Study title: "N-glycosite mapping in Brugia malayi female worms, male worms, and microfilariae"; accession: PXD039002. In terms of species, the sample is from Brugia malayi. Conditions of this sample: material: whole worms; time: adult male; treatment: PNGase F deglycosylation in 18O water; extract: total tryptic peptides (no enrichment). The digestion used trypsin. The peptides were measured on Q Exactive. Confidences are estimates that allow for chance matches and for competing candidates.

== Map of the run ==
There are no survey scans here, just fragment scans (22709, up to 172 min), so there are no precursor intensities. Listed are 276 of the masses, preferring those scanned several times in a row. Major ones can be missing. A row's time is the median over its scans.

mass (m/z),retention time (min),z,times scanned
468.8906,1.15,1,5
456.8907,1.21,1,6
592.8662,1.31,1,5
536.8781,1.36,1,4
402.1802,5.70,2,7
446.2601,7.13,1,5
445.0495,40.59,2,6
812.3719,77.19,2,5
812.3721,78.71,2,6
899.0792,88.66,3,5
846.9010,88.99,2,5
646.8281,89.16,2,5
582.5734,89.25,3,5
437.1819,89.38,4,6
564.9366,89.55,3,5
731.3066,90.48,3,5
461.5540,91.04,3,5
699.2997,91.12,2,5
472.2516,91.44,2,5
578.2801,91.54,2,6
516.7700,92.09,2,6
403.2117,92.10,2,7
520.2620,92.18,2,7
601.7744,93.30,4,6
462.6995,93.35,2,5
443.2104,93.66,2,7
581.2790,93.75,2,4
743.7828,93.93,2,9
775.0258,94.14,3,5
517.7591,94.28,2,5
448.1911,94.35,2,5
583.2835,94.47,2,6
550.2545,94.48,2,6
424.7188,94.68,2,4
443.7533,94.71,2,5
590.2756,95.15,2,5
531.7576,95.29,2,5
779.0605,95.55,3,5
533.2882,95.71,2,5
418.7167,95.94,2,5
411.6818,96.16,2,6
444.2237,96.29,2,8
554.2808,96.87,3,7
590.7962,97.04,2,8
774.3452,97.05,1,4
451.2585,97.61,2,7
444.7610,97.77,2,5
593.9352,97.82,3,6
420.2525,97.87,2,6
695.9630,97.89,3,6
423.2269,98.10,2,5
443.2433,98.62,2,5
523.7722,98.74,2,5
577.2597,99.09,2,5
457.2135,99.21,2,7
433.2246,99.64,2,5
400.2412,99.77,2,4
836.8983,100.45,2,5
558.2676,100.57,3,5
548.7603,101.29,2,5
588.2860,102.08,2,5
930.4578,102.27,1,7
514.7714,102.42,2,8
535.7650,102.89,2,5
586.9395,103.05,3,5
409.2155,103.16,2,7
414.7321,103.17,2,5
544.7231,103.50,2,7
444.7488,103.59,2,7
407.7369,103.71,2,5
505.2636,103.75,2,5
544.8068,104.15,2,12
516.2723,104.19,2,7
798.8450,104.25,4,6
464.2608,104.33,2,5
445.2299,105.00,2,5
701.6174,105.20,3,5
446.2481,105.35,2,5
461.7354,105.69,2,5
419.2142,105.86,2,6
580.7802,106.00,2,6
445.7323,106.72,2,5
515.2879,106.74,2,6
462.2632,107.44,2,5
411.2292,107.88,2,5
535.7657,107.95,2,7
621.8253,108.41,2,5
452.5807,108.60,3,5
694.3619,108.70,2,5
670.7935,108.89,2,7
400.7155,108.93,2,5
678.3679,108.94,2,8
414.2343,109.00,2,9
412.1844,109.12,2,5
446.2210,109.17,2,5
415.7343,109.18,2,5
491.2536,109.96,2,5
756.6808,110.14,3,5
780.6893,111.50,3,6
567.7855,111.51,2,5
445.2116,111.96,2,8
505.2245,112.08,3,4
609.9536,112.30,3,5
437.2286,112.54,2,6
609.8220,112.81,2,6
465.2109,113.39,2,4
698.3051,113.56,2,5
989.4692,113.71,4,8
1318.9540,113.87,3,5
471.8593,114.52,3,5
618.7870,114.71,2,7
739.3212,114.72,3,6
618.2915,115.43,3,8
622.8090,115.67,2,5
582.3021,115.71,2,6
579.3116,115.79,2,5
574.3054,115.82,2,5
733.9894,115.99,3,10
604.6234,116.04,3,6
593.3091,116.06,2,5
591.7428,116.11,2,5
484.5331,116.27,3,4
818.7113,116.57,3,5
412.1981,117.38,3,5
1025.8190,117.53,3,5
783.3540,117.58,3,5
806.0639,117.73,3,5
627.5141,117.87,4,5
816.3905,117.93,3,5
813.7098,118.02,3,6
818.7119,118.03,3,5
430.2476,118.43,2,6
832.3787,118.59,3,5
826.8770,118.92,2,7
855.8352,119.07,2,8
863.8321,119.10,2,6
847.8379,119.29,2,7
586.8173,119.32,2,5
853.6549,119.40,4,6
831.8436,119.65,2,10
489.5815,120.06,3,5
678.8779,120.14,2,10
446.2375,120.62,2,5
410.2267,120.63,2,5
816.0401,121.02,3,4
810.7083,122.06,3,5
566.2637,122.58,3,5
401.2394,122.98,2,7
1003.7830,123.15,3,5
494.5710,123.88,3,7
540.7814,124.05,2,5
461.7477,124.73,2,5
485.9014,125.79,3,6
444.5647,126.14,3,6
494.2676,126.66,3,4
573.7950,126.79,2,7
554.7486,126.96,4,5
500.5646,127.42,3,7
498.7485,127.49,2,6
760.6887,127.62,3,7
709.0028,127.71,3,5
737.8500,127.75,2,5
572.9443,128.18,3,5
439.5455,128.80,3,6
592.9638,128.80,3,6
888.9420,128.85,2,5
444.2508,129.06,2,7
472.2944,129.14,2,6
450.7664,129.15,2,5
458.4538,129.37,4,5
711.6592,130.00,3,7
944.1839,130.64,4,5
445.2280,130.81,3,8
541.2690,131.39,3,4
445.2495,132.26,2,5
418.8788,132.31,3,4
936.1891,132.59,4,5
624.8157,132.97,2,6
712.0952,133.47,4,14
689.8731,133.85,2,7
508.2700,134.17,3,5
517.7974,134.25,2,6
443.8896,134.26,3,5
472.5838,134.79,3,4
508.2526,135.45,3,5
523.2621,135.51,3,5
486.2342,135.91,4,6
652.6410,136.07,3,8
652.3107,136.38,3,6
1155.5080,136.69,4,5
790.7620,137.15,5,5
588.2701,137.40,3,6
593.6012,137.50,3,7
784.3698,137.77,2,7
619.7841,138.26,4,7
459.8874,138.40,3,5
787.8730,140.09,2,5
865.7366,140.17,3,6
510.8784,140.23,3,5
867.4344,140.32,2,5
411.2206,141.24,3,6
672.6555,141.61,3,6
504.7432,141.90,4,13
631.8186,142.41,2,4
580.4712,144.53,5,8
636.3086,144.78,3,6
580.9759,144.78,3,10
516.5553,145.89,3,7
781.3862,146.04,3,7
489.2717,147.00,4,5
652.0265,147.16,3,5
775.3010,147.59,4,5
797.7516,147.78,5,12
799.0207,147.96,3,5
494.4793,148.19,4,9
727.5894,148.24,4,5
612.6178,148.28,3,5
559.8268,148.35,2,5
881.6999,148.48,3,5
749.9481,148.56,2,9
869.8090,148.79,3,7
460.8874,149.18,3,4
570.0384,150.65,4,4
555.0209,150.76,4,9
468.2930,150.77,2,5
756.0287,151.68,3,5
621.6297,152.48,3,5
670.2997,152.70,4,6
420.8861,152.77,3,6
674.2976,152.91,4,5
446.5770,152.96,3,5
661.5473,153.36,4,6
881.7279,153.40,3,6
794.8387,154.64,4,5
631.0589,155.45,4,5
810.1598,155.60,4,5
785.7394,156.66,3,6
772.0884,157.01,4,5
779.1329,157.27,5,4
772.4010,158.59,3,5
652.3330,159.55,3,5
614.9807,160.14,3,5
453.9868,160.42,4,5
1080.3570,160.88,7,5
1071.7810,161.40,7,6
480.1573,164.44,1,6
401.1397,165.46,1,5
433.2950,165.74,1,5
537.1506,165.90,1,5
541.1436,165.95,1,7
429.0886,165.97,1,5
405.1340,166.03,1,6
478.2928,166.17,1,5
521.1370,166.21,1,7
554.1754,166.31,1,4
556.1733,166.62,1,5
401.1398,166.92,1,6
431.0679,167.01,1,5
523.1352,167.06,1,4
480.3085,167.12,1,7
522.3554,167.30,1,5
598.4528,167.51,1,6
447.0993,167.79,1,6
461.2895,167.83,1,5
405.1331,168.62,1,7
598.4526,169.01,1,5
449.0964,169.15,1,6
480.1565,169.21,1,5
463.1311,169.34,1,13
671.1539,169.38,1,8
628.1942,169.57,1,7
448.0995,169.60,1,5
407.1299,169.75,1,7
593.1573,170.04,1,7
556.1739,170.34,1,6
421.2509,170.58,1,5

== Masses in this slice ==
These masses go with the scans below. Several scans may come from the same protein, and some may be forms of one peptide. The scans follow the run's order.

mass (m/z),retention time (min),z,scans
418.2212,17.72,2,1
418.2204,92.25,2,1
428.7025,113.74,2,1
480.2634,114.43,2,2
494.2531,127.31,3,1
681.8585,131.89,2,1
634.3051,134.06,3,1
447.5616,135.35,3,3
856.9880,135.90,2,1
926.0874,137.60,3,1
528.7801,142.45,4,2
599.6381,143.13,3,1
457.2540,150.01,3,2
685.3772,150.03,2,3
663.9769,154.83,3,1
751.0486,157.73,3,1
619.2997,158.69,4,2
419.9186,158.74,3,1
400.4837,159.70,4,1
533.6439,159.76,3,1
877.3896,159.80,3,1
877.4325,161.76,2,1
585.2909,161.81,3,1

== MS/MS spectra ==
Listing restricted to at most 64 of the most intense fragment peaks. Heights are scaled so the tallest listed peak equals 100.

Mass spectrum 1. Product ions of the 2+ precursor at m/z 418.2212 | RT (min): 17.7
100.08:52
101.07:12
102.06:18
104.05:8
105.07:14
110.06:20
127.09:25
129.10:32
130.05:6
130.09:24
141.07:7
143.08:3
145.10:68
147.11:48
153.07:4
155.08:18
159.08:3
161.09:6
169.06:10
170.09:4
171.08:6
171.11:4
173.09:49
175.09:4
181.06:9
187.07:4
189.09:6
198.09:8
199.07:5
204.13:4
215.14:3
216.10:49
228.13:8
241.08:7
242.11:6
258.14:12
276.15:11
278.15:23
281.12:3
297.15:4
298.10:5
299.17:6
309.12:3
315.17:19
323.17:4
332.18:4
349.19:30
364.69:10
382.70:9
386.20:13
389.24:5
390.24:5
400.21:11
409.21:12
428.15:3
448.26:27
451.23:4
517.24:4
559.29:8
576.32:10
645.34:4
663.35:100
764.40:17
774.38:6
Annotated peaks:
- y1 +K, 147.11
- y2 +M, 278.15
- y3 +A, 349.19
- y4 +V, 448.26
- y5 +Q, 576.32
- y6 +S, 663.35
- y6++, 332.18
- y7 +T, 764.40
- y7++, 382.70
- b2 +AT, 173.09
- y1-H2O, 129.10
- y1-NH3, 130.09
- y5-NH3, 559.29
- y6-H2O, 645.34
- y6-H2O++, 323.17
- b2-H2O, 155.08
- b3-H2O, 242.11
- a2, 145.10
- p-H2O++, 409.21
- internal-TS-CO, 161.09
- internal-TS-H2O, 171.08
- internal-VA, 171.11
- internal-TS, 189.09
- internal-SQ-H2O, 198.09
- internal-SQ, 216.10
- internal-QV, 228.13
- internal-SQV-H2O, 297.15
- internal-QVA, 299.17
- internal-SQV, 315.17
- internal-SQVA, 386.20
- immonium Q, 101.07
- immonium M, 104.05
Putative peptide: ATSQVAMK
Est. probability: 99%
From: Malate dehydrogenase (bma-mdh-1, A0A0H5S0U1)

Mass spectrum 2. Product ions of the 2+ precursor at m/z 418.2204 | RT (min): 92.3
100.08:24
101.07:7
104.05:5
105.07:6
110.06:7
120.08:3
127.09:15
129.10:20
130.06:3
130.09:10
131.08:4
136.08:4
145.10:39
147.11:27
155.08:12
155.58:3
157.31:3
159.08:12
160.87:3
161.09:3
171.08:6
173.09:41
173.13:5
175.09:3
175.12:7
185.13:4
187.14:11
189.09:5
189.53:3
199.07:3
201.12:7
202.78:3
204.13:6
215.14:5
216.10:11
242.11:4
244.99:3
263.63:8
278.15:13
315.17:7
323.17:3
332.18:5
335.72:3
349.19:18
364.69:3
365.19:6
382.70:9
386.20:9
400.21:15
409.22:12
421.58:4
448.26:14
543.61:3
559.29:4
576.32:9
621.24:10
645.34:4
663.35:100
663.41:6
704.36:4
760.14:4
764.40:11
The same precursor as scan 1, but 75 min later. Shared peaks include that scan's y2, y3, y4, y5, y6, y6++, y7 and y7++.
Annotated peaks:
- y1 +K, 147.11
- y2 +M, 278.15
- y3 +A, 349.19
- y4 +V, 448.26
- y5 +Q, 576.32
- y6 +S, 663.35
- y6++, 332.18
- y7 +T, 764.40
- y7++, 382.70
- b2 +AT, 173.09
- y1-H2O, 129.10
- y1-NH3, 130.09
- y5-NH3, 559.29
- y6-H2O, 645.34
- y6-H2O++, 323.17
- b2-H2O, 155.08
- b3-H2O, 242.11
- a2, 145.10
- p-H2O++, 409.22
- internal-TS-CO, 161.09
- internal-TS-H2O, 171.08
- internal-TS, 189.09
- internal-SQ, 216.10
- internal-SQV, 315.17
- internal-SQVA, 386.20
- immonium Q, 101.07
- immonium M, 104.05
Putative peptide: ATSQVAMK
Est. probability: 99%
From: Malate dehydrogenase (bma-mdh-1, A0A0H5S0U1)

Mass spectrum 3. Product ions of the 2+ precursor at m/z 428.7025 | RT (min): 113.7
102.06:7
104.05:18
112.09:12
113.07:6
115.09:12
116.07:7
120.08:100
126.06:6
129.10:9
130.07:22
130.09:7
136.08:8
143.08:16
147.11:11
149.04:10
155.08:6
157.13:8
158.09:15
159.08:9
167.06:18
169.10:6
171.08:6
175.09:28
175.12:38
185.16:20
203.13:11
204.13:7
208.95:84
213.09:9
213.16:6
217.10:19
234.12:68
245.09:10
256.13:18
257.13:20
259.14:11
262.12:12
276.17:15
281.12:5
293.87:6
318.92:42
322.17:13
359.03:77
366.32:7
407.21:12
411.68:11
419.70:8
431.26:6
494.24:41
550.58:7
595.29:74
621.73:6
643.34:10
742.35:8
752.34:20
Annotated peaks:
- y1 +R, 175.12
- y2 +T, 276.17
- y3 +M, 407.21
- y4 +S, 494.24
- y5 +T, 595.29
- y6 +F, 742.35
- b2 +NF, 262.12
- y1-NH3, 158.09
- y2-NH3, 259.14
- b2-NH3, 245.09
- a2, 234.12
- p-H2O++, 419.70
- immonium M, 104.05
- immonium R-NH3, 112.09
- immonium F, 120.08
Putative peptide: NFTSMTR
Est. probability: 99%
From: Malate dehydrogenase (bma-mdh-1, A0A0H5S0U1)

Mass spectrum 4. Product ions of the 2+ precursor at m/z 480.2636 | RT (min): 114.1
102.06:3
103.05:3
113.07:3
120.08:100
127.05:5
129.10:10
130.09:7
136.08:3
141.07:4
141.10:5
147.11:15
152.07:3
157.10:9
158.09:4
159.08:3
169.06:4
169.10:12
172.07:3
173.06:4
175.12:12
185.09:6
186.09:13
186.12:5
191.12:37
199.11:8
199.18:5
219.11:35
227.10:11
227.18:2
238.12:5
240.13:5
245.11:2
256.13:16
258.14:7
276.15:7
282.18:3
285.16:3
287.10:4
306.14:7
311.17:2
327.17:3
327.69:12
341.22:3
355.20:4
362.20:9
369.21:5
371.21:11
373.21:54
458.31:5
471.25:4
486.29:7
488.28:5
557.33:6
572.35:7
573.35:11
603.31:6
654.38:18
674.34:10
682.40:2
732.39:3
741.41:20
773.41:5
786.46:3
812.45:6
Annotated peaks:
- y1 +K, 147.11
- y2 +E, 276.15
- y3 +P, 373.21
- y4 +I, 486.29
- y5 +A, 557.33
- y6 +P, 654.38
- y6++, 327.69
- y7 +S, 741.41
- y7++, 371.21
- y8 +A, 812.45
- b2 +FA, 219.11
- b3 +S, 306.14
- y1-H2O, 129.10
- y1-NH3, 130.09
- y2-H2O, 258.14
- y3-H2O, 355.20
- y7-H2O++, 362.20
- a2, 191.12
- p-H2O++, 471.25
- internal-AS-H2O, 141.07
- internal-PA-CO, 141.10
- internal-SP-CO, 157.10
- internal-AS, 159.08
- internal-PA, 169.10
- internal-SP, 185.09
- internal-PE-CO, 199.11
- internal-PE, 227.10
- internal-ASP-H2O, 238.12
- internal-ASP, 256.13
- internal-PAI, 282.18
- internal-ASPA, 327.17
- internal-SPAI, 369.21
- immonium E, 102.06
- immonium F, 120.08
Putative peptide: FASPAIPEK
Est. probability: 99%
From: Malate dehydrogenase (bma-mdh-1, A0A0H5S0U1)
Probable second peptide in the scan: ANVADALER (2+, m/z 479.75): y1 175.12, b2 186.09, b3 285.16, y4 488.28, y5 603.31, y6 674.34, y7 773.41

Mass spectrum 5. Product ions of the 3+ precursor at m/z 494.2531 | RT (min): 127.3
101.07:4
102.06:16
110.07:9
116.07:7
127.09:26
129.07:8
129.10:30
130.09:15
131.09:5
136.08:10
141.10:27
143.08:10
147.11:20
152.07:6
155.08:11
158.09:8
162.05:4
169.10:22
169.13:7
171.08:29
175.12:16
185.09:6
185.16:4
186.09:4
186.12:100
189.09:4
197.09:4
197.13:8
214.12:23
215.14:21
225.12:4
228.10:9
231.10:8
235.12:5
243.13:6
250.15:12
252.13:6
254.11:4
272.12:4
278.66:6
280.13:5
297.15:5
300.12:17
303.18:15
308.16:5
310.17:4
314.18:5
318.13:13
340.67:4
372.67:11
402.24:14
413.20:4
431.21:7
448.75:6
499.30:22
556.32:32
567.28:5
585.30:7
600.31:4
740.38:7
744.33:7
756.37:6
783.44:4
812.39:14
Annotated peaks: none made
Putative peptide: no peptide assigned

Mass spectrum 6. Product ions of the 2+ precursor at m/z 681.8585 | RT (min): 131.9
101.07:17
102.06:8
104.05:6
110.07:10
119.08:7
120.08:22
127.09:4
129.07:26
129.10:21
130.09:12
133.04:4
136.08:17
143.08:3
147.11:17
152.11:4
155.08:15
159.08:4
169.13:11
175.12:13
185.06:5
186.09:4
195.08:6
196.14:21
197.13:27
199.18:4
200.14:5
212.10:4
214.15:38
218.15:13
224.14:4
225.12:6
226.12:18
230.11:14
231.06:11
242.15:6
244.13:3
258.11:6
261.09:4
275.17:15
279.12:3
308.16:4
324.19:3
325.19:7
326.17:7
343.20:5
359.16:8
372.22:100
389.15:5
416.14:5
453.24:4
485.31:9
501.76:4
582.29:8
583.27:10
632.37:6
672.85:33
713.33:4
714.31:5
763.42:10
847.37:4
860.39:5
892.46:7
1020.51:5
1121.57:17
Annotated peaks:
- y1 +K, 147.11
- y2 +A, 218.15
- y3 +G, 275.17
- y4 +P, 372.22
- y5 +I, 485.31
- y6 +F, 632.37
- y7 +M, 763.42
- y8 +E, 892.46
- y9 +Q, 1020.51
- y10 +T, 1121.57
- b2 +QI, 242.15
- b3 +T, 343.20
- y1-H2O, 129.10
- y1-NH3, 130.09
- y2-H2O, 200.14
- y9-H2O++, 501.76
- b2-H2O, 224.14
- b2-NH3, 225.12
- b3-H2O, 325.19
- b3-NH3, 326.17
- b4-H2O, 453.24
- b5-H2O, 582.29
- b5-NH3, 583.27
- b6-H2O, 713.33
- b6-NH3, 714.31
- b7-H2O, 860.39
- a1, 101.07
- a2, 214.15
- p-H2O++, 672.85
- internal-PG-CO, 127.09
- internal-GA, 129.07
- internal-PG, 155.08
- internal-TQ-H2O, 212.10
- internal-PGA, 226.12
- internal-TQ, 230.11
- internal-QE, 258.11
- internal-EM, 261.09
- internal-MF, 279.12
- internal-TQE, 359.16
- internal-QEM, 389.15
- immonium E, 102.06
- immonium M, 104.05
- immonium F, 120.08
Putative peptide: QITQEMFIPGAK
Est. probability: 99%
From: K Homology domain-containing protein (Bm11304, A0A4E9F0T3)

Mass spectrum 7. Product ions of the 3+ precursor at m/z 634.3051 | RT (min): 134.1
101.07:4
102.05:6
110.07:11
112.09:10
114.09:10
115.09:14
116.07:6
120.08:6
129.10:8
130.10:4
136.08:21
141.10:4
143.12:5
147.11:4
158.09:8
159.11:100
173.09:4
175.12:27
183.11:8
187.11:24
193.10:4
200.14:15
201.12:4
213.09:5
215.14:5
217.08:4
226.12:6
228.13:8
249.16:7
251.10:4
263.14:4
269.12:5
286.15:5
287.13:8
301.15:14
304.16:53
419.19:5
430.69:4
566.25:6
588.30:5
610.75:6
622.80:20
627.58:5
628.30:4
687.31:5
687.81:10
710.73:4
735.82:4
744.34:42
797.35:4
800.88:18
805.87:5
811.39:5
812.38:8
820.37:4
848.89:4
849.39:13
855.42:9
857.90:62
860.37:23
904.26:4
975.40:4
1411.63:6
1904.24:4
Annotated peaks:
- y1 +R, 175.12
- y2 +E, 304.16
- y3 +D, 419.19
- y7, 860.37
- y7++, 430.69
- y8 +D, 975.40
- y9++ +R, 566.25
- y10++ +L, 622.80
- y11++ +E, 687.31
- y12++ +N, 744.34
- y13++ +L, 800.88
- y14++ +N, 857.90
- b2 +SV, 187.11
- b3 +N, 301.15
- y1-NH3, 158.09
- y2-H2O, 286.15
- y2-NH3, 287.13
- y12-NH3++, 735.82
- y14-H2O++, 848.89
- y14-NH3++, 849.39
- a2, 159.11
- p-H2O+++, 628.30
- internal-NL-CO, 200.14
- internal-DP, 213.09
- internal-TD, 217.08
- internal-PQ, 226.12
- internal-NL, 228.13
- immonium Q, 101.07
- immonium E, 102.05
- immonium R-NH3, 112.09
Putative peptide: SVNLNELRDPQTDDER
Est. probability: 99%
From: Cytochrome b-c1 complex subunit Rieske, mitochondrial (bma-isp-1.2, A0A0J9Y0K8)

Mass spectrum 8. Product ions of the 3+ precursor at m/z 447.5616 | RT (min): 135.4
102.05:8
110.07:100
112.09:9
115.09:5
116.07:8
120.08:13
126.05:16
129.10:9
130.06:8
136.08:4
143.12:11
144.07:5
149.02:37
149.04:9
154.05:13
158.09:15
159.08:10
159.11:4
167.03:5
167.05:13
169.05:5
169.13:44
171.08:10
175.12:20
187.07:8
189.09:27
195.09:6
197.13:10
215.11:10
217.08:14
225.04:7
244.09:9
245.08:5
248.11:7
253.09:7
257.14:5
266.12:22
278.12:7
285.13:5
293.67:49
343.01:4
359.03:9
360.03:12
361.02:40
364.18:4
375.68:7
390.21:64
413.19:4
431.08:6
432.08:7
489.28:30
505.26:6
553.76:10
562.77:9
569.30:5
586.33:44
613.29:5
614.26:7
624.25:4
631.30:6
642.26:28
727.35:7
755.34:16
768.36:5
Annotated peaks:
- y1 +R, 175.12
- y4 +GTG, 390.21
- y5 +V, 489.28
- y6 +P, 586.33
- y6++, 293.67
- b3 +AGH, 266.12
- b4 +F, 413.19
- b7 +DGG, 642.26
- b8 +I, 755.34
- y1-NH3, 158.09
- y2-NH3, 215.11
- y6-NH3, 569.30
- b3-H2O, 248.11
- b7-H2O, 624.25
- a7, 614.26
- a8, 727.35
- internal-GT, 159.08
- internal-PV-CO, 169.13
- internal-GH, 195.09
- internal-PV, 197.13
- internal-HF-CO, 257.14
- internal-HF, 285.13
- immonium H, 110.07
- immonium R-NH3, 112.09
- immonium F, 120.08
Putative peptide: AGHFDGGIPVGTGR
Est. probability: 99%
From: K Homology domain-containing protein (Bm11304, A0A4E9F0T3)

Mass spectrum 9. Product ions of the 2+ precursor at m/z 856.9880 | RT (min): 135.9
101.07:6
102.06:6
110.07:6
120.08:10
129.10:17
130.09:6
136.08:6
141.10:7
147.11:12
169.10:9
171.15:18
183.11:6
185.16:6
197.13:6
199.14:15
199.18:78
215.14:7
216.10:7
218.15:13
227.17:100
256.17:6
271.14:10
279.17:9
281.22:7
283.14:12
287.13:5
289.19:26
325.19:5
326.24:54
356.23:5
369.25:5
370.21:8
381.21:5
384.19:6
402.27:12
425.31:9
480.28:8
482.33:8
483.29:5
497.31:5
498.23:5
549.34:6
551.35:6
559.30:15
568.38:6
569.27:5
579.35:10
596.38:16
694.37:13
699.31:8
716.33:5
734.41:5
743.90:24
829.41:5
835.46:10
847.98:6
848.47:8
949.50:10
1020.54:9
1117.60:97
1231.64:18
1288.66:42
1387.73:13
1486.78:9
Annotated peaks:
- y1 +K, 147.11
- y2 +A, 218.15
- y3 +A, 289.19
- y4 +I, 402.27
- y5 +F, 549.34
- y7 +NA, 734.41
- y8 +T, 835.46
- y9 +N, 949.50
- y10 +A, 1020.54
- y11 +P, 1117.60
- y11++, 559.30
- y12 +N, 1231.64
- y13 +G, 1288.66
- y14 +V, 1387.73
- y14++, 694.37
- y15 +V, 1486.78
- y15++, 743.90
- b2 +II, 227.17
- b3 +V, 326.24
- b4 +V, 425.31
- b5 +G, 482.33
- b6 +N, 596.38
- y1-H2O, 129.10
- y1-NH3, 130.09
- b6-NH3, 579.35
- a2, 199.18
- a6, 568.38
- p-H2O++, 847.98
- p-NH3++, 848.47
- internal-PA-CO, 141.10
- internal-PA, 169.10
- internal-VV-CO, 171.15
- internal-VV, 199.14
- internal-NT, 216.10
- internal-VVG, 256.17
- internal-VGN, 271.14
- internal-NPA, 283.14
- internal-ANT, 287.13
- internal-IVVG, 369.25
- internal-VVGN, 370.21
- internal-PANT, 384.19
- internal-PANTN, 498.23
- internal-PANTNA, 569.27
- immonium F, 120.08
Putative peptide: IIVVGNPANTNAFIAAK
Est. probability: 99%
From: Malate dehydrogenase (bma-mdh-1, A0A0H5S0U1)

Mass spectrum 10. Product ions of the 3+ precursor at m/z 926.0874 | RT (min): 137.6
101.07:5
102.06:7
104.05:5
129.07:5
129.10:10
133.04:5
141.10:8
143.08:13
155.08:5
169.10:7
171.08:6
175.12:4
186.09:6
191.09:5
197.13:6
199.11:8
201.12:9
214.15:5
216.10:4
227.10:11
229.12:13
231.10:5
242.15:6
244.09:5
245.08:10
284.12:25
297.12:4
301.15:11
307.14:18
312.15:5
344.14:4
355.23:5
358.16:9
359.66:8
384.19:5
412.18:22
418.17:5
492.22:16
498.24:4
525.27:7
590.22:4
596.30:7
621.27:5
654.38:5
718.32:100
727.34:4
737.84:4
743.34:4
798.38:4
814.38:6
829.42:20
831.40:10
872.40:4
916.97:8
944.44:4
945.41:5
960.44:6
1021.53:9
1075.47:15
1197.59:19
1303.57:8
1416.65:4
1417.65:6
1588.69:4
Annotated peaks:
- y2 +C(cam)K, 307.14
- y4 +GQ, 492.22
- y5 +E, 621.27
- y6 +P, 718.32
- y6++, 359.66
- y7 +I, 831.40
- y8 +E, 960.44
- y9 +D, 1075.47
- y11 +DL, 1303.57
- y12 +I, 1416.65
- b7, 743.34
- b8 +A, 814.38
- b9 +M, 945.41
- b15, 1588.69
- y1-H2O, 129.10
- y3-NH3, 418.17
- y15-NH3++, 872.40
- a2, 191.09
- internal-PAD, 284.12
- internal-DLD, 344.14
- internal-EID, 358.16
- internal-PADQ, 412.18
- internal-PADQL, 525.27
- internal-PADQLA, 596.30
- immonium Q, 101.07
- immonium E, 102.06
- immonium M, 104.05
- immonium C(cam), 133.04
- y12 iso1, 1417.65
Putative peptide: SMPADQLAMANTEIDLDEIPEGQC(cam)K
Est. probability: 99%
From: Cytochrome b-c1 complex subunit Rieske, mitochondrial (bma-isp-1.2, A0A0J9Y0K8)

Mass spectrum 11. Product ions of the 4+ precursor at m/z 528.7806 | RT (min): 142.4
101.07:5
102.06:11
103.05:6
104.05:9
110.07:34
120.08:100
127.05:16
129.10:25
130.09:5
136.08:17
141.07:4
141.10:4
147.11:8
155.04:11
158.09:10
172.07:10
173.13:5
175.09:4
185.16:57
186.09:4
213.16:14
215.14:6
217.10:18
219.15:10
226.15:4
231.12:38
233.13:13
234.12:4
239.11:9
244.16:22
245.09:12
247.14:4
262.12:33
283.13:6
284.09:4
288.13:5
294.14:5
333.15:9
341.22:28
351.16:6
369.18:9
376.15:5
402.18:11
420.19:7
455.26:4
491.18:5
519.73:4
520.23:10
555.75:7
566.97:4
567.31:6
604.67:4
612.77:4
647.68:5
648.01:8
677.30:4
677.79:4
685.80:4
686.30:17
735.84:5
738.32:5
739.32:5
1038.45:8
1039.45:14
Annotated peaks: none made
Putative peptide: unidentified

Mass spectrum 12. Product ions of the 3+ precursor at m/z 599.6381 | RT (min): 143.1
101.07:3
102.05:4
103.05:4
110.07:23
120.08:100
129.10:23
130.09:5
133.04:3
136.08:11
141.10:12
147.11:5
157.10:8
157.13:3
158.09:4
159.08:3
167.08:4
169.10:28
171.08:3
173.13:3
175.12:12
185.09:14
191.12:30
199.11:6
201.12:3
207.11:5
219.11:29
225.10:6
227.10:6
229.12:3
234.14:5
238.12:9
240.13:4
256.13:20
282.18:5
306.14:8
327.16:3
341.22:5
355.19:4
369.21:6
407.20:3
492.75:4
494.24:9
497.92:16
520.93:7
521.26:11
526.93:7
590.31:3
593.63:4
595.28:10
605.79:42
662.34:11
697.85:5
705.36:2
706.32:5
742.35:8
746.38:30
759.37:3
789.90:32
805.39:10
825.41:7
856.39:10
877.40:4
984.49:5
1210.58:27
Relative to scan 4, this peptide measures about 837.38 Da heavier. Shared peaks include that scan's b2 and b3. Moved by the same mass, divided by the ion's charge: scan 4's y1 to 984.49 (y8 here), y3 to 1210.58 (y10 here), y6++ to 746.38 (y13++ here), y7++ to 789.90 (y14++ here).
Annotated peaks:
- y1 +R, 175.12
- y3 +MT, 407.20
- y4 +S, 494.24
- y5 +T, 595.28
- y6 +F, 742.35
- y7 +N, 856.39
- y8 +K, 984.49
- y8++, 492.75
- y10 +PE, 1210.58
- y10++, 605.79
- y11++ +I, 662.34
- y12++ +A, 697.85
- y13++ +P, 746.38
- y13+++, 497.92
- y14++ +S, 789.90
- y14+++, 526.93
- y15++ +A, 825.41
- b2 +FA, 219.11
- b3 +S, 306.14
- y1-NH3, 158.09
- a2, 191.12
- p-H2O+++, 593.63
- internal-PA-CO, 141.10
- internal-SP-CO, 157.10
- internal-AS, 159.08
- internal-SP-H2O, 167.08
- internal-PA, 169.10
- internal-SP, 185.09
- internal-PE-CO, 199.11
- internal-PE, 227.10
- internal-ASP-H2O, 238.12
- internal-ASP, 256.13
- internal-PAI, 282.18
- internal-ASPA, 327.16
- internal-PEK, 355.19
- internal-SPAI, 369.21
- immonium E, 102.05
- immonium F, 120.08
Putative peptide: FASPAIPEKNFTSMTR
Est. probability: 99%
From: Malate dehydrogenase (bma-mdh-1, A0A0H5S0U1)

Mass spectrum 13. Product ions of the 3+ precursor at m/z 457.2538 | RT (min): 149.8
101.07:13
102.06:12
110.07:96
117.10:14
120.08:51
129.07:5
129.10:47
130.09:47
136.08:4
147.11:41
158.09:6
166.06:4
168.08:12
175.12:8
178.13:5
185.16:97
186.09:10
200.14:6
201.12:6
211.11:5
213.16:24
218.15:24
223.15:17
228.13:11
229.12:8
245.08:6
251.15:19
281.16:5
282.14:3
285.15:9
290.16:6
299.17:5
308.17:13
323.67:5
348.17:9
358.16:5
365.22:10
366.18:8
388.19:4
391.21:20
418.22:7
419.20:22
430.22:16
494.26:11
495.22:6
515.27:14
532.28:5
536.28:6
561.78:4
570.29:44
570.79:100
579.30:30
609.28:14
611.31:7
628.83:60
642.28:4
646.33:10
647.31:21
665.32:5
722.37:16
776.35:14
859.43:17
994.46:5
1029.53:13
Annotated peaks:
- y1 +K, 147.11
- y2 +A, 218.15
- y3 +F, 365.22
- y4 +E, 494.26
- y5 +D, 609.28
- y6 +L, 722.37
- y7 +H, 859.43
- y7++, 430.22
- y9 +GL, 1029.53
- y9++, 515.27
- y10++ +Q, 579.30
- y11++ +V, 628.83
- b2 +IV, 213.16
- y1-H2O, 129.10
- y1-NH3, 130.09
- y2-H2O, 200.14
- y2-NH3, 201.12
- y10-H2O++, 570.29
- y10-NH3++, 570.79
- a2, 185.16
- internal-QG-CO, 158.09
- internal-QG, 186.09
- internal-LH-CO, 223.15
- internal-VQ, 228.13
- internal-LD, 229.12
- internal-DE, 245.08
- internal-LH, 251.15
- internal-VQG, 285.15
- internal-QGL, 299.17
- internal-GLH, 308.17
- internal-LDE, 358.16
- internal-HLD, 366.18
- internal-HLDE, 495.22
- immonium Q, 101.07
- immonium E, 102.06
- immonium H, 110.07
- immonium F, 120.08
Putative peptide: IVQGLHLDEFAK
Est. probability: 99%
From: Malate dehydrogenase (bma-mdh-1, A0A0H5S0U1)

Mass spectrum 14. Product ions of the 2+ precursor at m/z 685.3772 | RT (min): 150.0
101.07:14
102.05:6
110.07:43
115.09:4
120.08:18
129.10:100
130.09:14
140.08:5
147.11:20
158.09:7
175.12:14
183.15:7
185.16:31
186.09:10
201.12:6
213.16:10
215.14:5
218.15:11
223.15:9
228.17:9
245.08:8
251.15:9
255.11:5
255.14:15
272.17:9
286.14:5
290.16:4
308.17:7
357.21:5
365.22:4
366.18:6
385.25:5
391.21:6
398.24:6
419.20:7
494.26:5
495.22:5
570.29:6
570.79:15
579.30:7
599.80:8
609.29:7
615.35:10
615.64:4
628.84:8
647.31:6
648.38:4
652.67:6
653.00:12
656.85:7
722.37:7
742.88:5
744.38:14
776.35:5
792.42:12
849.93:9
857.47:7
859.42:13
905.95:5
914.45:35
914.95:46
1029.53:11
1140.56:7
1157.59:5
Same neutral mass as scan 13, in a different charge state and at about the same time. Shared peaks include that scan's y3, y4, y5, y6, y7, y9, y10++ and y11++.
Annotated peaks:
- y1 +K, 147.11
- y2 +A, 218.15
- y3 +F, 365.22
- y4 +E, 494.26
- y5 +D, 609.29
- y6 +L, 722.37
- y7 +H, 859.42
- y9 +GL, 1029.53
- y10 +Q, 1157.59
- y10++, 579.30
- y11++ +V, 628.84
- b2 +IV, 213.16
- b4 +QG, 398.24
- b6 +LH, 648.38
- y1-H2O, 129.10
- y1-NH3, 130.09
- y2-NH3, 201.12
- y10-NH3, 1140.56
- y10-H2O++, 570.29
- y10-NH3++, 570.79
- a2, 185.16
- internal-GLH, 308.17
- internal-HLD, 366.18
- internal-HLDE, 495.22
- immonium Q, 101.07
- immonium E, 102.05
- immonium H, 110.07
- immonium F, 120.08
Putative peptide: IVQGLHLDEFAK
Est. probability: 99%
From: Malate dehydrogenase (bma-mdh-1, A0A0H5S0U1)

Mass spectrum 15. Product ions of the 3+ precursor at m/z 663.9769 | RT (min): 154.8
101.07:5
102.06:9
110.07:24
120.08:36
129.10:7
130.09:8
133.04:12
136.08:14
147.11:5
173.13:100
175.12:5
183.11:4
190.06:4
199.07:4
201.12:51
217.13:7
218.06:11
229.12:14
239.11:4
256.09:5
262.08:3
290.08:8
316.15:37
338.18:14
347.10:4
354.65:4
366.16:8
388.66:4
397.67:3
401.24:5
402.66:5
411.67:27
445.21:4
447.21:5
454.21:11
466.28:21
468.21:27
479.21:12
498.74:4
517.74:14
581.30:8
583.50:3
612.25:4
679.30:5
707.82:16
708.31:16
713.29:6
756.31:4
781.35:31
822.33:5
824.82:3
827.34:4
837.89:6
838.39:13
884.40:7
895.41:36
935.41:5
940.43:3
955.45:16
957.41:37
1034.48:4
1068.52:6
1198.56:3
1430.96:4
Annotated peaks:
- y1 +K, 147.11
- y3 +YR, 466.28
- y4 +D, 581.30
- y7 +TSD, 884.40
- y8 +A, 955.45
- y9 +L, 1068.52
- y11++ +C(cam)E, 679.30
- y12++ +G, 707.82
- y13++ +F, 781.35
- y14++ +L, 837.89
- y15++ +D, 895.41
- b2 +SL, 201.12
- b3 +D, 316.15
- y1-H2O, 129.10
- y1-NH3, 130.09
- b2-H2O, 183.11
- a2, 173.13
- internal-GC(cam)-CO, 190.06
- internal-GC(cam), 218.06
- internal-LD, 229.12
- internal-C(cam)E-CO, 262.08
- internal-C(cam)E, 290.08
- internal-GC(cam)E, 347.10
- immonium E, 102.06
- immonium F, 120.08
- immonium C(cam), 133.04
- immonium Y, 136.08
- y12++ iso1, 708.31
Putative peptide: SLDLFGC(cam)ELATSDDYRK
Est. probability: 99%
From: Bm5853 (Bm5853, A0A1I9GDI3)

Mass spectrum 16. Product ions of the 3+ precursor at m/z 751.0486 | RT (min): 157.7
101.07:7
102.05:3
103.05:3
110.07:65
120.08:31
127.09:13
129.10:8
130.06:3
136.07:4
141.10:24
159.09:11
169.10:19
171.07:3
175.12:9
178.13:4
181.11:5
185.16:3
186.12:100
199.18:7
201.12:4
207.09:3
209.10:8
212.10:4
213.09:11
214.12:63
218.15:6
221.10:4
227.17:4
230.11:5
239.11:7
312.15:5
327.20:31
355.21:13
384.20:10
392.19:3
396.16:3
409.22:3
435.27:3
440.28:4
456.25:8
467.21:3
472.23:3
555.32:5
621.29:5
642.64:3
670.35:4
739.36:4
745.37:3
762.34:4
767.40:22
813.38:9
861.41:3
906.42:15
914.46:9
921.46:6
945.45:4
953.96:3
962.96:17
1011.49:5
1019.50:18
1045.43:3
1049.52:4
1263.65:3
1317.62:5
Annotated peaks:
- y2 +AK, 218.15
- y3 +H, 355.21
- y4 +T, 456.25
- y5 +V, 555.32
- y6 +D, 670.35
- y7 +P, 767.40
- y7++, 384.20
- y8 +F, 914.46
- y12, 1317.62
- y15++ +GNH, 813.38
- y16++ +W, 906.42
- y17++ +I, 962.96
- y18++ +I, 1019.50
- b2 +NV, 214.12
- b3 +I, 327.20
- b4 +I, 440.28
- y1-H2O, 129.10
- y2-NH3, 201.12
- y17-H2O++, 953.96
- a2, 186.12
- internal-HA-CO, 181.11
- internal-II-CO, 199.18
- internal-HA, 209.10
- internal-TQ-H2O, 212.10
- internal-PD, 213.09
- internal-TH-H2O, 221.10
- internal-II, 227.17
- internal-TQ, 230.11
- internal-TH, 239.11
- internal-PDV, 312.15
- internal-GNHS, 396.16
- internal-VTHA, 409.22
- internal-PDVTHA, 621.29
- immonium Q, 101.07
- immonium H, 110.07
- immonium F, 120.08
- immonium W, 159.09
Putative peptide: NVIIWGNHSSTQFPDVTHAK
Est. probability: 99%
From: Malate dehydrogenase (bma-mdh-1, A0A0H5S0U1)

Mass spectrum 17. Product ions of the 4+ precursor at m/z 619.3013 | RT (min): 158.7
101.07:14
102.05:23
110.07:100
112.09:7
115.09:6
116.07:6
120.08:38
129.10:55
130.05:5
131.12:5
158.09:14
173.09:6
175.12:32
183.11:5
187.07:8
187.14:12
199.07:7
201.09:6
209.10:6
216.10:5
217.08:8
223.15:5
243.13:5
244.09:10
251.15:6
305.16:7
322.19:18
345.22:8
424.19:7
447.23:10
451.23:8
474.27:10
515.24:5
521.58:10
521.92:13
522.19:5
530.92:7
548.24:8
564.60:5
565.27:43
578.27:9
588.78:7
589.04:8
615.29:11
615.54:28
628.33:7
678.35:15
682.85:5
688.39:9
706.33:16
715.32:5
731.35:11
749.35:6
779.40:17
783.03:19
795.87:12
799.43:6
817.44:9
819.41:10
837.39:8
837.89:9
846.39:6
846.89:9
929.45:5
Annotated peaks: none made
Putative peptide: none found

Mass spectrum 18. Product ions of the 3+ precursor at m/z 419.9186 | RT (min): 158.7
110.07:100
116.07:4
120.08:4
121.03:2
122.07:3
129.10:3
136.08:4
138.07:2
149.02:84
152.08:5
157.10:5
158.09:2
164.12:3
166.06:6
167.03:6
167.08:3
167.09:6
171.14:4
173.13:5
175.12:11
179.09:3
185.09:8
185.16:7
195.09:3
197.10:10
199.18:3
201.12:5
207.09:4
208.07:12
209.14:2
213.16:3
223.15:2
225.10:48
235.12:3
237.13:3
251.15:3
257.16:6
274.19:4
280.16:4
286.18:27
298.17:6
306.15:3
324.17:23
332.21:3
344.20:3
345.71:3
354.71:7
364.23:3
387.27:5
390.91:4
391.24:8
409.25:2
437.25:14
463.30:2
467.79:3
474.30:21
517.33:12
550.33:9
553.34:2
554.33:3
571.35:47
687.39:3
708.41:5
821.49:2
Annotated peaks:
- y1 +R, 175.12
- y2 +V, 274.19
- y3 +I, 387.27
- y4 +S, 474.30
- y5 +P, 571.35
- y5++, 286.18
- y6 +H, 708.41
- y6++, 354.71
- y7 +L, 821.49
- y8++ +L, 467.79
- y9++ +V, 517.33
- y10+++ +H, 390.91
- b2 +SH, 225.10
- b3 +V, 324.17
- b4 +L, 437.25
- b5 +L, 550.33
- b6 +H, 687.39
- b6++, 344.20
- y1-NH3, 158.09
- y2-NH3, 257.16
- y5-H2O, 553.34
- y5-NH3, 554.33
- y6-H2O++, 345.71
- b2-H2O, 207.09
- b3-H2O, 306.15
- a2, 197.10
- a4, 409.25
- internal-PS-CO, 157.10
- internal-PS-H2O, 167.08
- internal-SI-CO, 173.13
- internal-PS, 185.09
- internal-VL-CO, 185.16
- internal-SI, 201.12
- internal-HV-CO, 209.14
- internal-VL, 213.16
- internal-LH-CO, 223.15
- internal-HP, 235.12
- internal-HV, 237.13
- internal-LH, 251.15
- internal-PSI-H2O, 280.16
- internal-PSI, 298.17
- internal-LLH, 364.23
- internal-HVLL, 463.30
- immonium H, 110.07
Putative peptide: SHVLLHPSIVR
Est. probability: 99%
From: Bm2865 (Bm2865, A0A0J9XNX0)

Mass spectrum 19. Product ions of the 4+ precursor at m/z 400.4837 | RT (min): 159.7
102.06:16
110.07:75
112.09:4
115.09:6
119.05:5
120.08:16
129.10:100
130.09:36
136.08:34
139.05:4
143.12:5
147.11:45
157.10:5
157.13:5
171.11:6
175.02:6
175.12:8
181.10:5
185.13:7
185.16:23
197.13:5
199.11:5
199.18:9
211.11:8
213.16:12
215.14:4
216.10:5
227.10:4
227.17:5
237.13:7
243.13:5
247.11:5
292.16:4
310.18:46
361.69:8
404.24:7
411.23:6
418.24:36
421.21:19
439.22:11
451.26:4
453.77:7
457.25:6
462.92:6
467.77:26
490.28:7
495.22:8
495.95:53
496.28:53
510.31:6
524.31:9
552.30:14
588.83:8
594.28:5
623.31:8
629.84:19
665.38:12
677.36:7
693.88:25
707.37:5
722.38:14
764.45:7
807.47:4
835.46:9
Annotated peaks:
- y1 +K, 147.11
- y2 +Y, 310.18
- y3 +E, 439.22
- y4 +I, 552.30
- y5 +I, 665.38
- y6 +V, 764.45
- y7++ +H, 451.26
- y10++ +DEL, 629.84
- y11++ +K, 693.88
- y11+++, 462.92
- y12+++ +V, 495.95
- b2 +IV, 213.16
- b7, 835.46
- b7++, 418.24
- b8++ +V, 467.77
- b9++ +I, 524.31
- y1-H2O, 129.10
- y1-NH3, 130.09
- y2-H2O, 292.16
- y3-H2O, 421.21
- y3-H2O++, 211.11
- a2, 185.16
- a7, 807.47
- internal-II-CO, 199.18
- internal-EL-CO, 215.14
- internal-II, 227.17
- internal-HV, 237.13
- internal-EL, 243.13
- internal-DELH, 495.22
- immonium E, 102.06
- immonium H, 110.07
- immonium Y, 136.08
- y12+++ iso1, 496.28
Putative peptide: IVKDELHVIIEYK
Est. probability: 99%
From: Bm2865 (Bm2865, A0A0J9XNX0)

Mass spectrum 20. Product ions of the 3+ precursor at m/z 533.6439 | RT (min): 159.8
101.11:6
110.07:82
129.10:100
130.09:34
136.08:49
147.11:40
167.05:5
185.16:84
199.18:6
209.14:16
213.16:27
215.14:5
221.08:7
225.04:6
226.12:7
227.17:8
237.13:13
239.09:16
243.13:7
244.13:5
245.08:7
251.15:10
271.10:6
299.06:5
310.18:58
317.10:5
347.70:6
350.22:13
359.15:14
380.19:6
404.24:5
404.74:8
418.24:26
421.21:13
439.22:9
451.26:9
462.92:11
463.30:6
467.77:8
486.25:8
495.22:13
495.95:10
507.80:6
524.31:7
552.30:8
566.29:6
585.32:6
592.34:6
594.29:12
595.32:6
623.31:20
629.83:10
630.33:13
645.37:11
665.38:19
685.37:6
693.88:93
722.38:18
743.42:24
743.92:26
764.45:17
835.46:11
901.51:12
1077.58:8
Same neutral mass as scan 19, at another charge and at about the same time. Recurring here: that scan's y4, y5, y6, y7++, y10++, y11++, y11+++ and y12+++.
Annotated peaks:
- y1 +K, 147.11
- y2 +Y, 310.18
- y3 +E, 439.22
- y4 +I, 552.30
- y5 +I, 665.38
- y6 +V, 764.45
- y7 +H, 901.51
- y7++, 451.26
- y8++ +L, 507.80
- y10++ +DE, 629.83
- y11++ +K, 693.88
- y11+++, 462.92
- y12++ +V, 743.42
- y12+++, 495.95
- b2 +IV, 213.16
- b5 +KDE, 585.32
- b7 +LH, 835.46
- b7++, 418.24
- b8++ +V, 467.77
- b9++ +I, 524.31
- b11++ +IE, 645.37
- y1-H2O, 129.10
- y1-NH3, 130.09
- y3-H2O, 421.21
- y11-NH3++, 685.37
- a2, 185.16
- internal-II-CO, 199.18
- internal-HV-CO, 209.14
- internal-EL-CO, 215.14
- internal-II, 227.17
- internal-HV, 237.13
- internal-EL, 243.13
- internal-KD, 244.13
- internal-DE, 245.08
- internal-LH, 251.15
- internal-LHV, 350.22
- internal-ELH, 380.19
- internal-LHVI, 463.30
- internal-KDEL, 486.25
- internal-DELH, 495.22
- immonium K, 101.11
- immonium H, 110.07
- immonium Y, 136.08
- y10++ iso1, 630.33
- y12++ iso1, 743.92
Putative peptide: IVKDELHVIIEYK
Est. probability: 99%
From: Bm2865 (Bm2865, A0A0J9XNX0)

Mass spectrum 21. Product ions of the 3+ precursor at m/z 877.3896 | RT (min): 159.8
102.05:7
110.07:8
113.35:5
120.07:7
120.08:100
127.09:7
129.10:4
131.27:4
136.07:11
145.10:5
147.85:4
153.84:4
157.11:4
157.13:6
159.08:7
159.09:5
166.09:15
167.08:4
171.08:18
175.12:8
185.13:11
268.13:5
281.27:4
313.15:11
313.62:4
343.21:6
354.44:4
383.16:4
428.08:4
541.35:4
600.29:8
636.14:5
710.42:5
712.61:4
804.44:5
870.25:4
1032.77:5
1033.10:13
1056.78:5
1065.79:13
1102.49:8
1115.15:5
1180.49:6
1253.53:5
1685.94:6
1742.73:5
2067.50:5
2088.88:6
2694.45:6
Annotated peaks: none made
Putative peptide: unassigned

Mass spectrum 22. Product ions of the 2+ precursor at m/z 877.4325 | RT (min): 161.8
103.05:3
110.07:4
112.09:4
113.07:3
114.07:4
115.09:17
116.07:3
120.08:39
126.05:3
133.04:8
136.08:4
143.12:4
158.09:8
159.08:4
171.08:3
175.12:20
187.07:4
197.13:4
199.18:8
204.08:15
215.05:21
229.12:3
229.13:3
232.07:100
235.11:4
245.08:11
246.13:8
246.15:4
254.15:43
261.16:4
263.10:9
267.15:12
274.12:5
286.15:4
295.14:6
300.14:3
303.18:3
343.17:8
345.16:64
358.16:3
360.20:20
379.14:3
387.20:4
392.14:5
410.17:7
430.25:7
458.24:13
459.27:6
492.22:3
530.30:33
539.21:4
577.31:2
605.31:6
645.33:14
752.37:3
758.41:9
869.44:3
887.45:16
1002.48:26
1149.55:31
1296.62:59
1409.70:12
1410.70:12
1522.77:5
Annotated peaks:
- y1 +R, 175.12
- y2 +A, 246.15
- y3 +G, 303.18
- y4 +G, 360.20
- y5 +V, 459.27
- y6 +A, 530.30
- y7 +D, 645.33
- y8 +I, 758.41
- y9 +E, 887.45
- y10 +D, 1002.48
- y11 +F, 1149.55
- y12 +F, 1296.62
- y13 +I, 1409.70
- b2 +AC(cam), 232.07
- b3 +L, 345.16
- b4 +I, 458.24
- b5 +F, 605.31
- b6 +F, 752.37
- y1-NH3, 158.09
- y2-NH3, 229.13
- y3-NH3, 286.15
- y4-NH3, 343.17
- y9-H2O, 869.44
- a2, 204.08
- a4, 430.25
- a5, 577.31
- internal-DA-CO, 159.08
- internal-DA, 187.07
- internal-ID, 229.12
- internal-FD-CO, 235.11
- internal-DE, 245.08
- internal-C(cam)L-CO, 246.13
- internal-IF, 261.16
- internal-FD, 263.10
- internal-FF-CO, 267.15
- internal-C(cam)L, 274.12
- internal-FF, 295.14
- internal-DEI, 358.16
- internal-C(cam)LI, 387.20
- internal-FDE, 392.14
- internal-FFD, 410.17
- internal-FFDE, 539.21
- immonium R-NH3, 112.09
- immonium F, 120.08
- immonium C(cam), 133.04
- y13 iso1, 1410.70
Putative peptide: AC(cam)LIFFDEIDAVGGAR
Est. probability: 99%
From: 26S proteasome regulatory subunit 7 (bma-rpt-1, A0A1U7F1I5)

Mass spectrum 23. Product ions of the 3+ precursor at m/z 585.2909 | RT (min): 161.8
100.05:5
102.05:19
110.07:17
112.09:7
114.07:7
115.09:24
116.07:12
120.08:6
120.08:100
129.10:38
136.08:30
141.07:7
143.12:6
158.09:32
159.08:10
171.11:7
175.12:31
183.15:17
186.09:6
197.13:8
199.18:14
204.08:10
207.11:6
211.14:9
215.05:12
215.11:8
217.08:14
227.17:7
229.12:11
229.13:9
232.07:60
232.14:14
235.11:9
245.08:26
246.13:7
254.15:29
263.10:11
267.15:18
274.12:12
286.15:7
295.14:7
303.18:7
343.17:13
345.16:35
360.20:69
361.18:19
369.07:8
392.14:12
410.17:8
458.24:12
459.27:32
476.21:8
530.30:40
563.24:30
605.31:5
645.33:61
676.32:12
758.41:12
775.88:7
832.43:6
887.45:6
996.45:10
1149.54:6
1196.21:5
Same neutral mass as scan 22, in a different charge state and at about the same time. Recurring here: scan 22's y1, y3, y4, y5, y6, y7, y8 and y9.
Annotated peaks:
- y1 +R, 175.12
- y3 +GA, 303.18
- y4 +G, 360.20
- y5 +V, 459.27
- y6 +A, 530.30
- y7 +D, 645.33
- y8 +I, 758.41
- y9 +E, 887.45
- b2 +AC(cam), 232.07
- b3 +L, 345.16
- b4 +I, 458.24
- b5 +F, 605.31
- b8 +FDE, 996.45
- y1-NH3, 158.09
- y2-NH3, 229.13
- y3-NH3, 286.15
- y4-NH3, 343.17
- a2, 204.08
- internal-AV-CO, 143.12
- internal-AV, 171.11
- internal-GGA, 186.09
- internal-LI-CO, 199.18
- internal-DE-CO, 217.08
- internal-LI, 227.17
- internal-ID, 229.12
- internal-DE, 245.08
- internal-C(cam)L-CO, 246.13
- internal-FD, 263.10
- internal-FF-CO, 267.15
- internal-C(cam)L, 274.12
- internal-FF, 295.14
- internal-FDE, 392.14
- internal-FFD, 410.17
- immonium E, 102.05
- immonium R-NH3, 112.09
- immonium F, 120.08
Putative peptide: AC(cam)LIFFDEIDAVGGAR
Est. probability: 99%
From: 26S proteasome regulatory subunit 7 (bma-rpt-1, A0A1U7F1I5)
Probable second peptide in the scan: YAKDETDEFLKPIILSDEGR (4+, m/z 585.55): y2 232.14, b2 235.11, y3 361.18, y4 476.21, y5 563.24, y6 676.32

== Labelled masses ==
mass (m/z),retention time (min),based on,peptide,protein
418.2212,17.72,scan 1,ATSQVAMK,bma-mdh-1
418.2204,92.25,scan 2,ATSQVAMK,bma-mdh-1
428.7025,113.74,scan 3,NFTSMTR,bma-mdh-1
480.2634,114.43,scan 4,FASPAIPEK,bma-mdh-1
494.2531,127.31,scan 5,unlabelled,-
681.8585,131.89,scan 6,QITQEMFIPGAK,K Homology domain-containing protein (A0A4E9F0T3)
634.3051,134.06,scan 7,SVNLNELRDPQTDDER,bma-isp-1.2
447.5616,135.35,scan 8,AGHFDGGIPVGTGR,K Homology domain-containing protein (A0A4E9F0T3)
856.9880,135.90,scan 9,IIVVGNPANTNAFIAAK,bma-mdh-1
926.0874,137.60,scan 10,SMPADQLAMANTEIDLDEIPEGQC(cam)K,bma-isp-1.2
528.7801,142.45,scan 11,unlabelled,-
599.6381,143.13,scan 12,FASPAIPEKNFTSMTR,bma-mdh-1
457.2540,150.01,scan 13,IVQGLHLDEFAK,bma-mdh-1
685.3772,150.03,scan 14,IVQGLHLDEFAK,bma-mdh-1
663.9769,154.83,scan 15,SLDLFGC(cam)ELATSDDYRK,Bm5853 (A0A1I9GDI3)
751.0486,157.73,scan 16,NVIIWGNHSSTQFPDVTHAK,bma-mdh-1
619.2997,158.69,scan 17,unlabelled,-
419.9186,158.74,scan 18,SHVLLHPSIVR,Bm2865 (A0A0J9XNX0)
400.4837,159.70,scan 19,IVKDELHVIIEYK,Bm2865 (A0A0J9XNX0)
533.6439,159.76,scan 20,IVKDELHVIIEYK,Bm2865 (A0A0J9XNX0)
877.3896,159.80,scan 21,unlabelled,-
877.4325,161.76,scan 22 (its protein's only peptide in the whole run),AC(cam)LIFFDEIDAVGGAR,bma-rpt-1 (rests on one peptide)
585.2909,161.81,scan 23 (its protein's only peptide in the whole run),AC(cam)LIFFDEIDAVGGAR,bma-rpt-1 (rests on one peptide)

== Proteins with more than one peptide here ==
- Scans 1, 2, 3, 4, 9, 12, 13, 14 and 16: 7 peptides of Malate dehydrogenase (bma-mdh-1, A0A0H5S0U1). These scans cover residues 130-162, 168-175, 185-204 and 303-314 of its 336 residues.
- Scans 6 and 8: 2 peptides of K Homology domain-containing protein (Bm11304, A0A4E9F0T3). These scans cover residues 227-252 of its 694 residues.
- Scans 7 and 10: 2 peptides of Cytochrome b-c1 complex subunit Rieske, mitochondrial (bma-isp-1.2, A0A0J9Y0K8). These scans cover residues 138-162 and 186-201 of its 272 residues.
- Scans 18, 19 and 20: 2 peptides of Bm2865 (Bm2865, A0A0J9XNX0). These scans cover residues 173-183 and 189-201 of its 507 residues.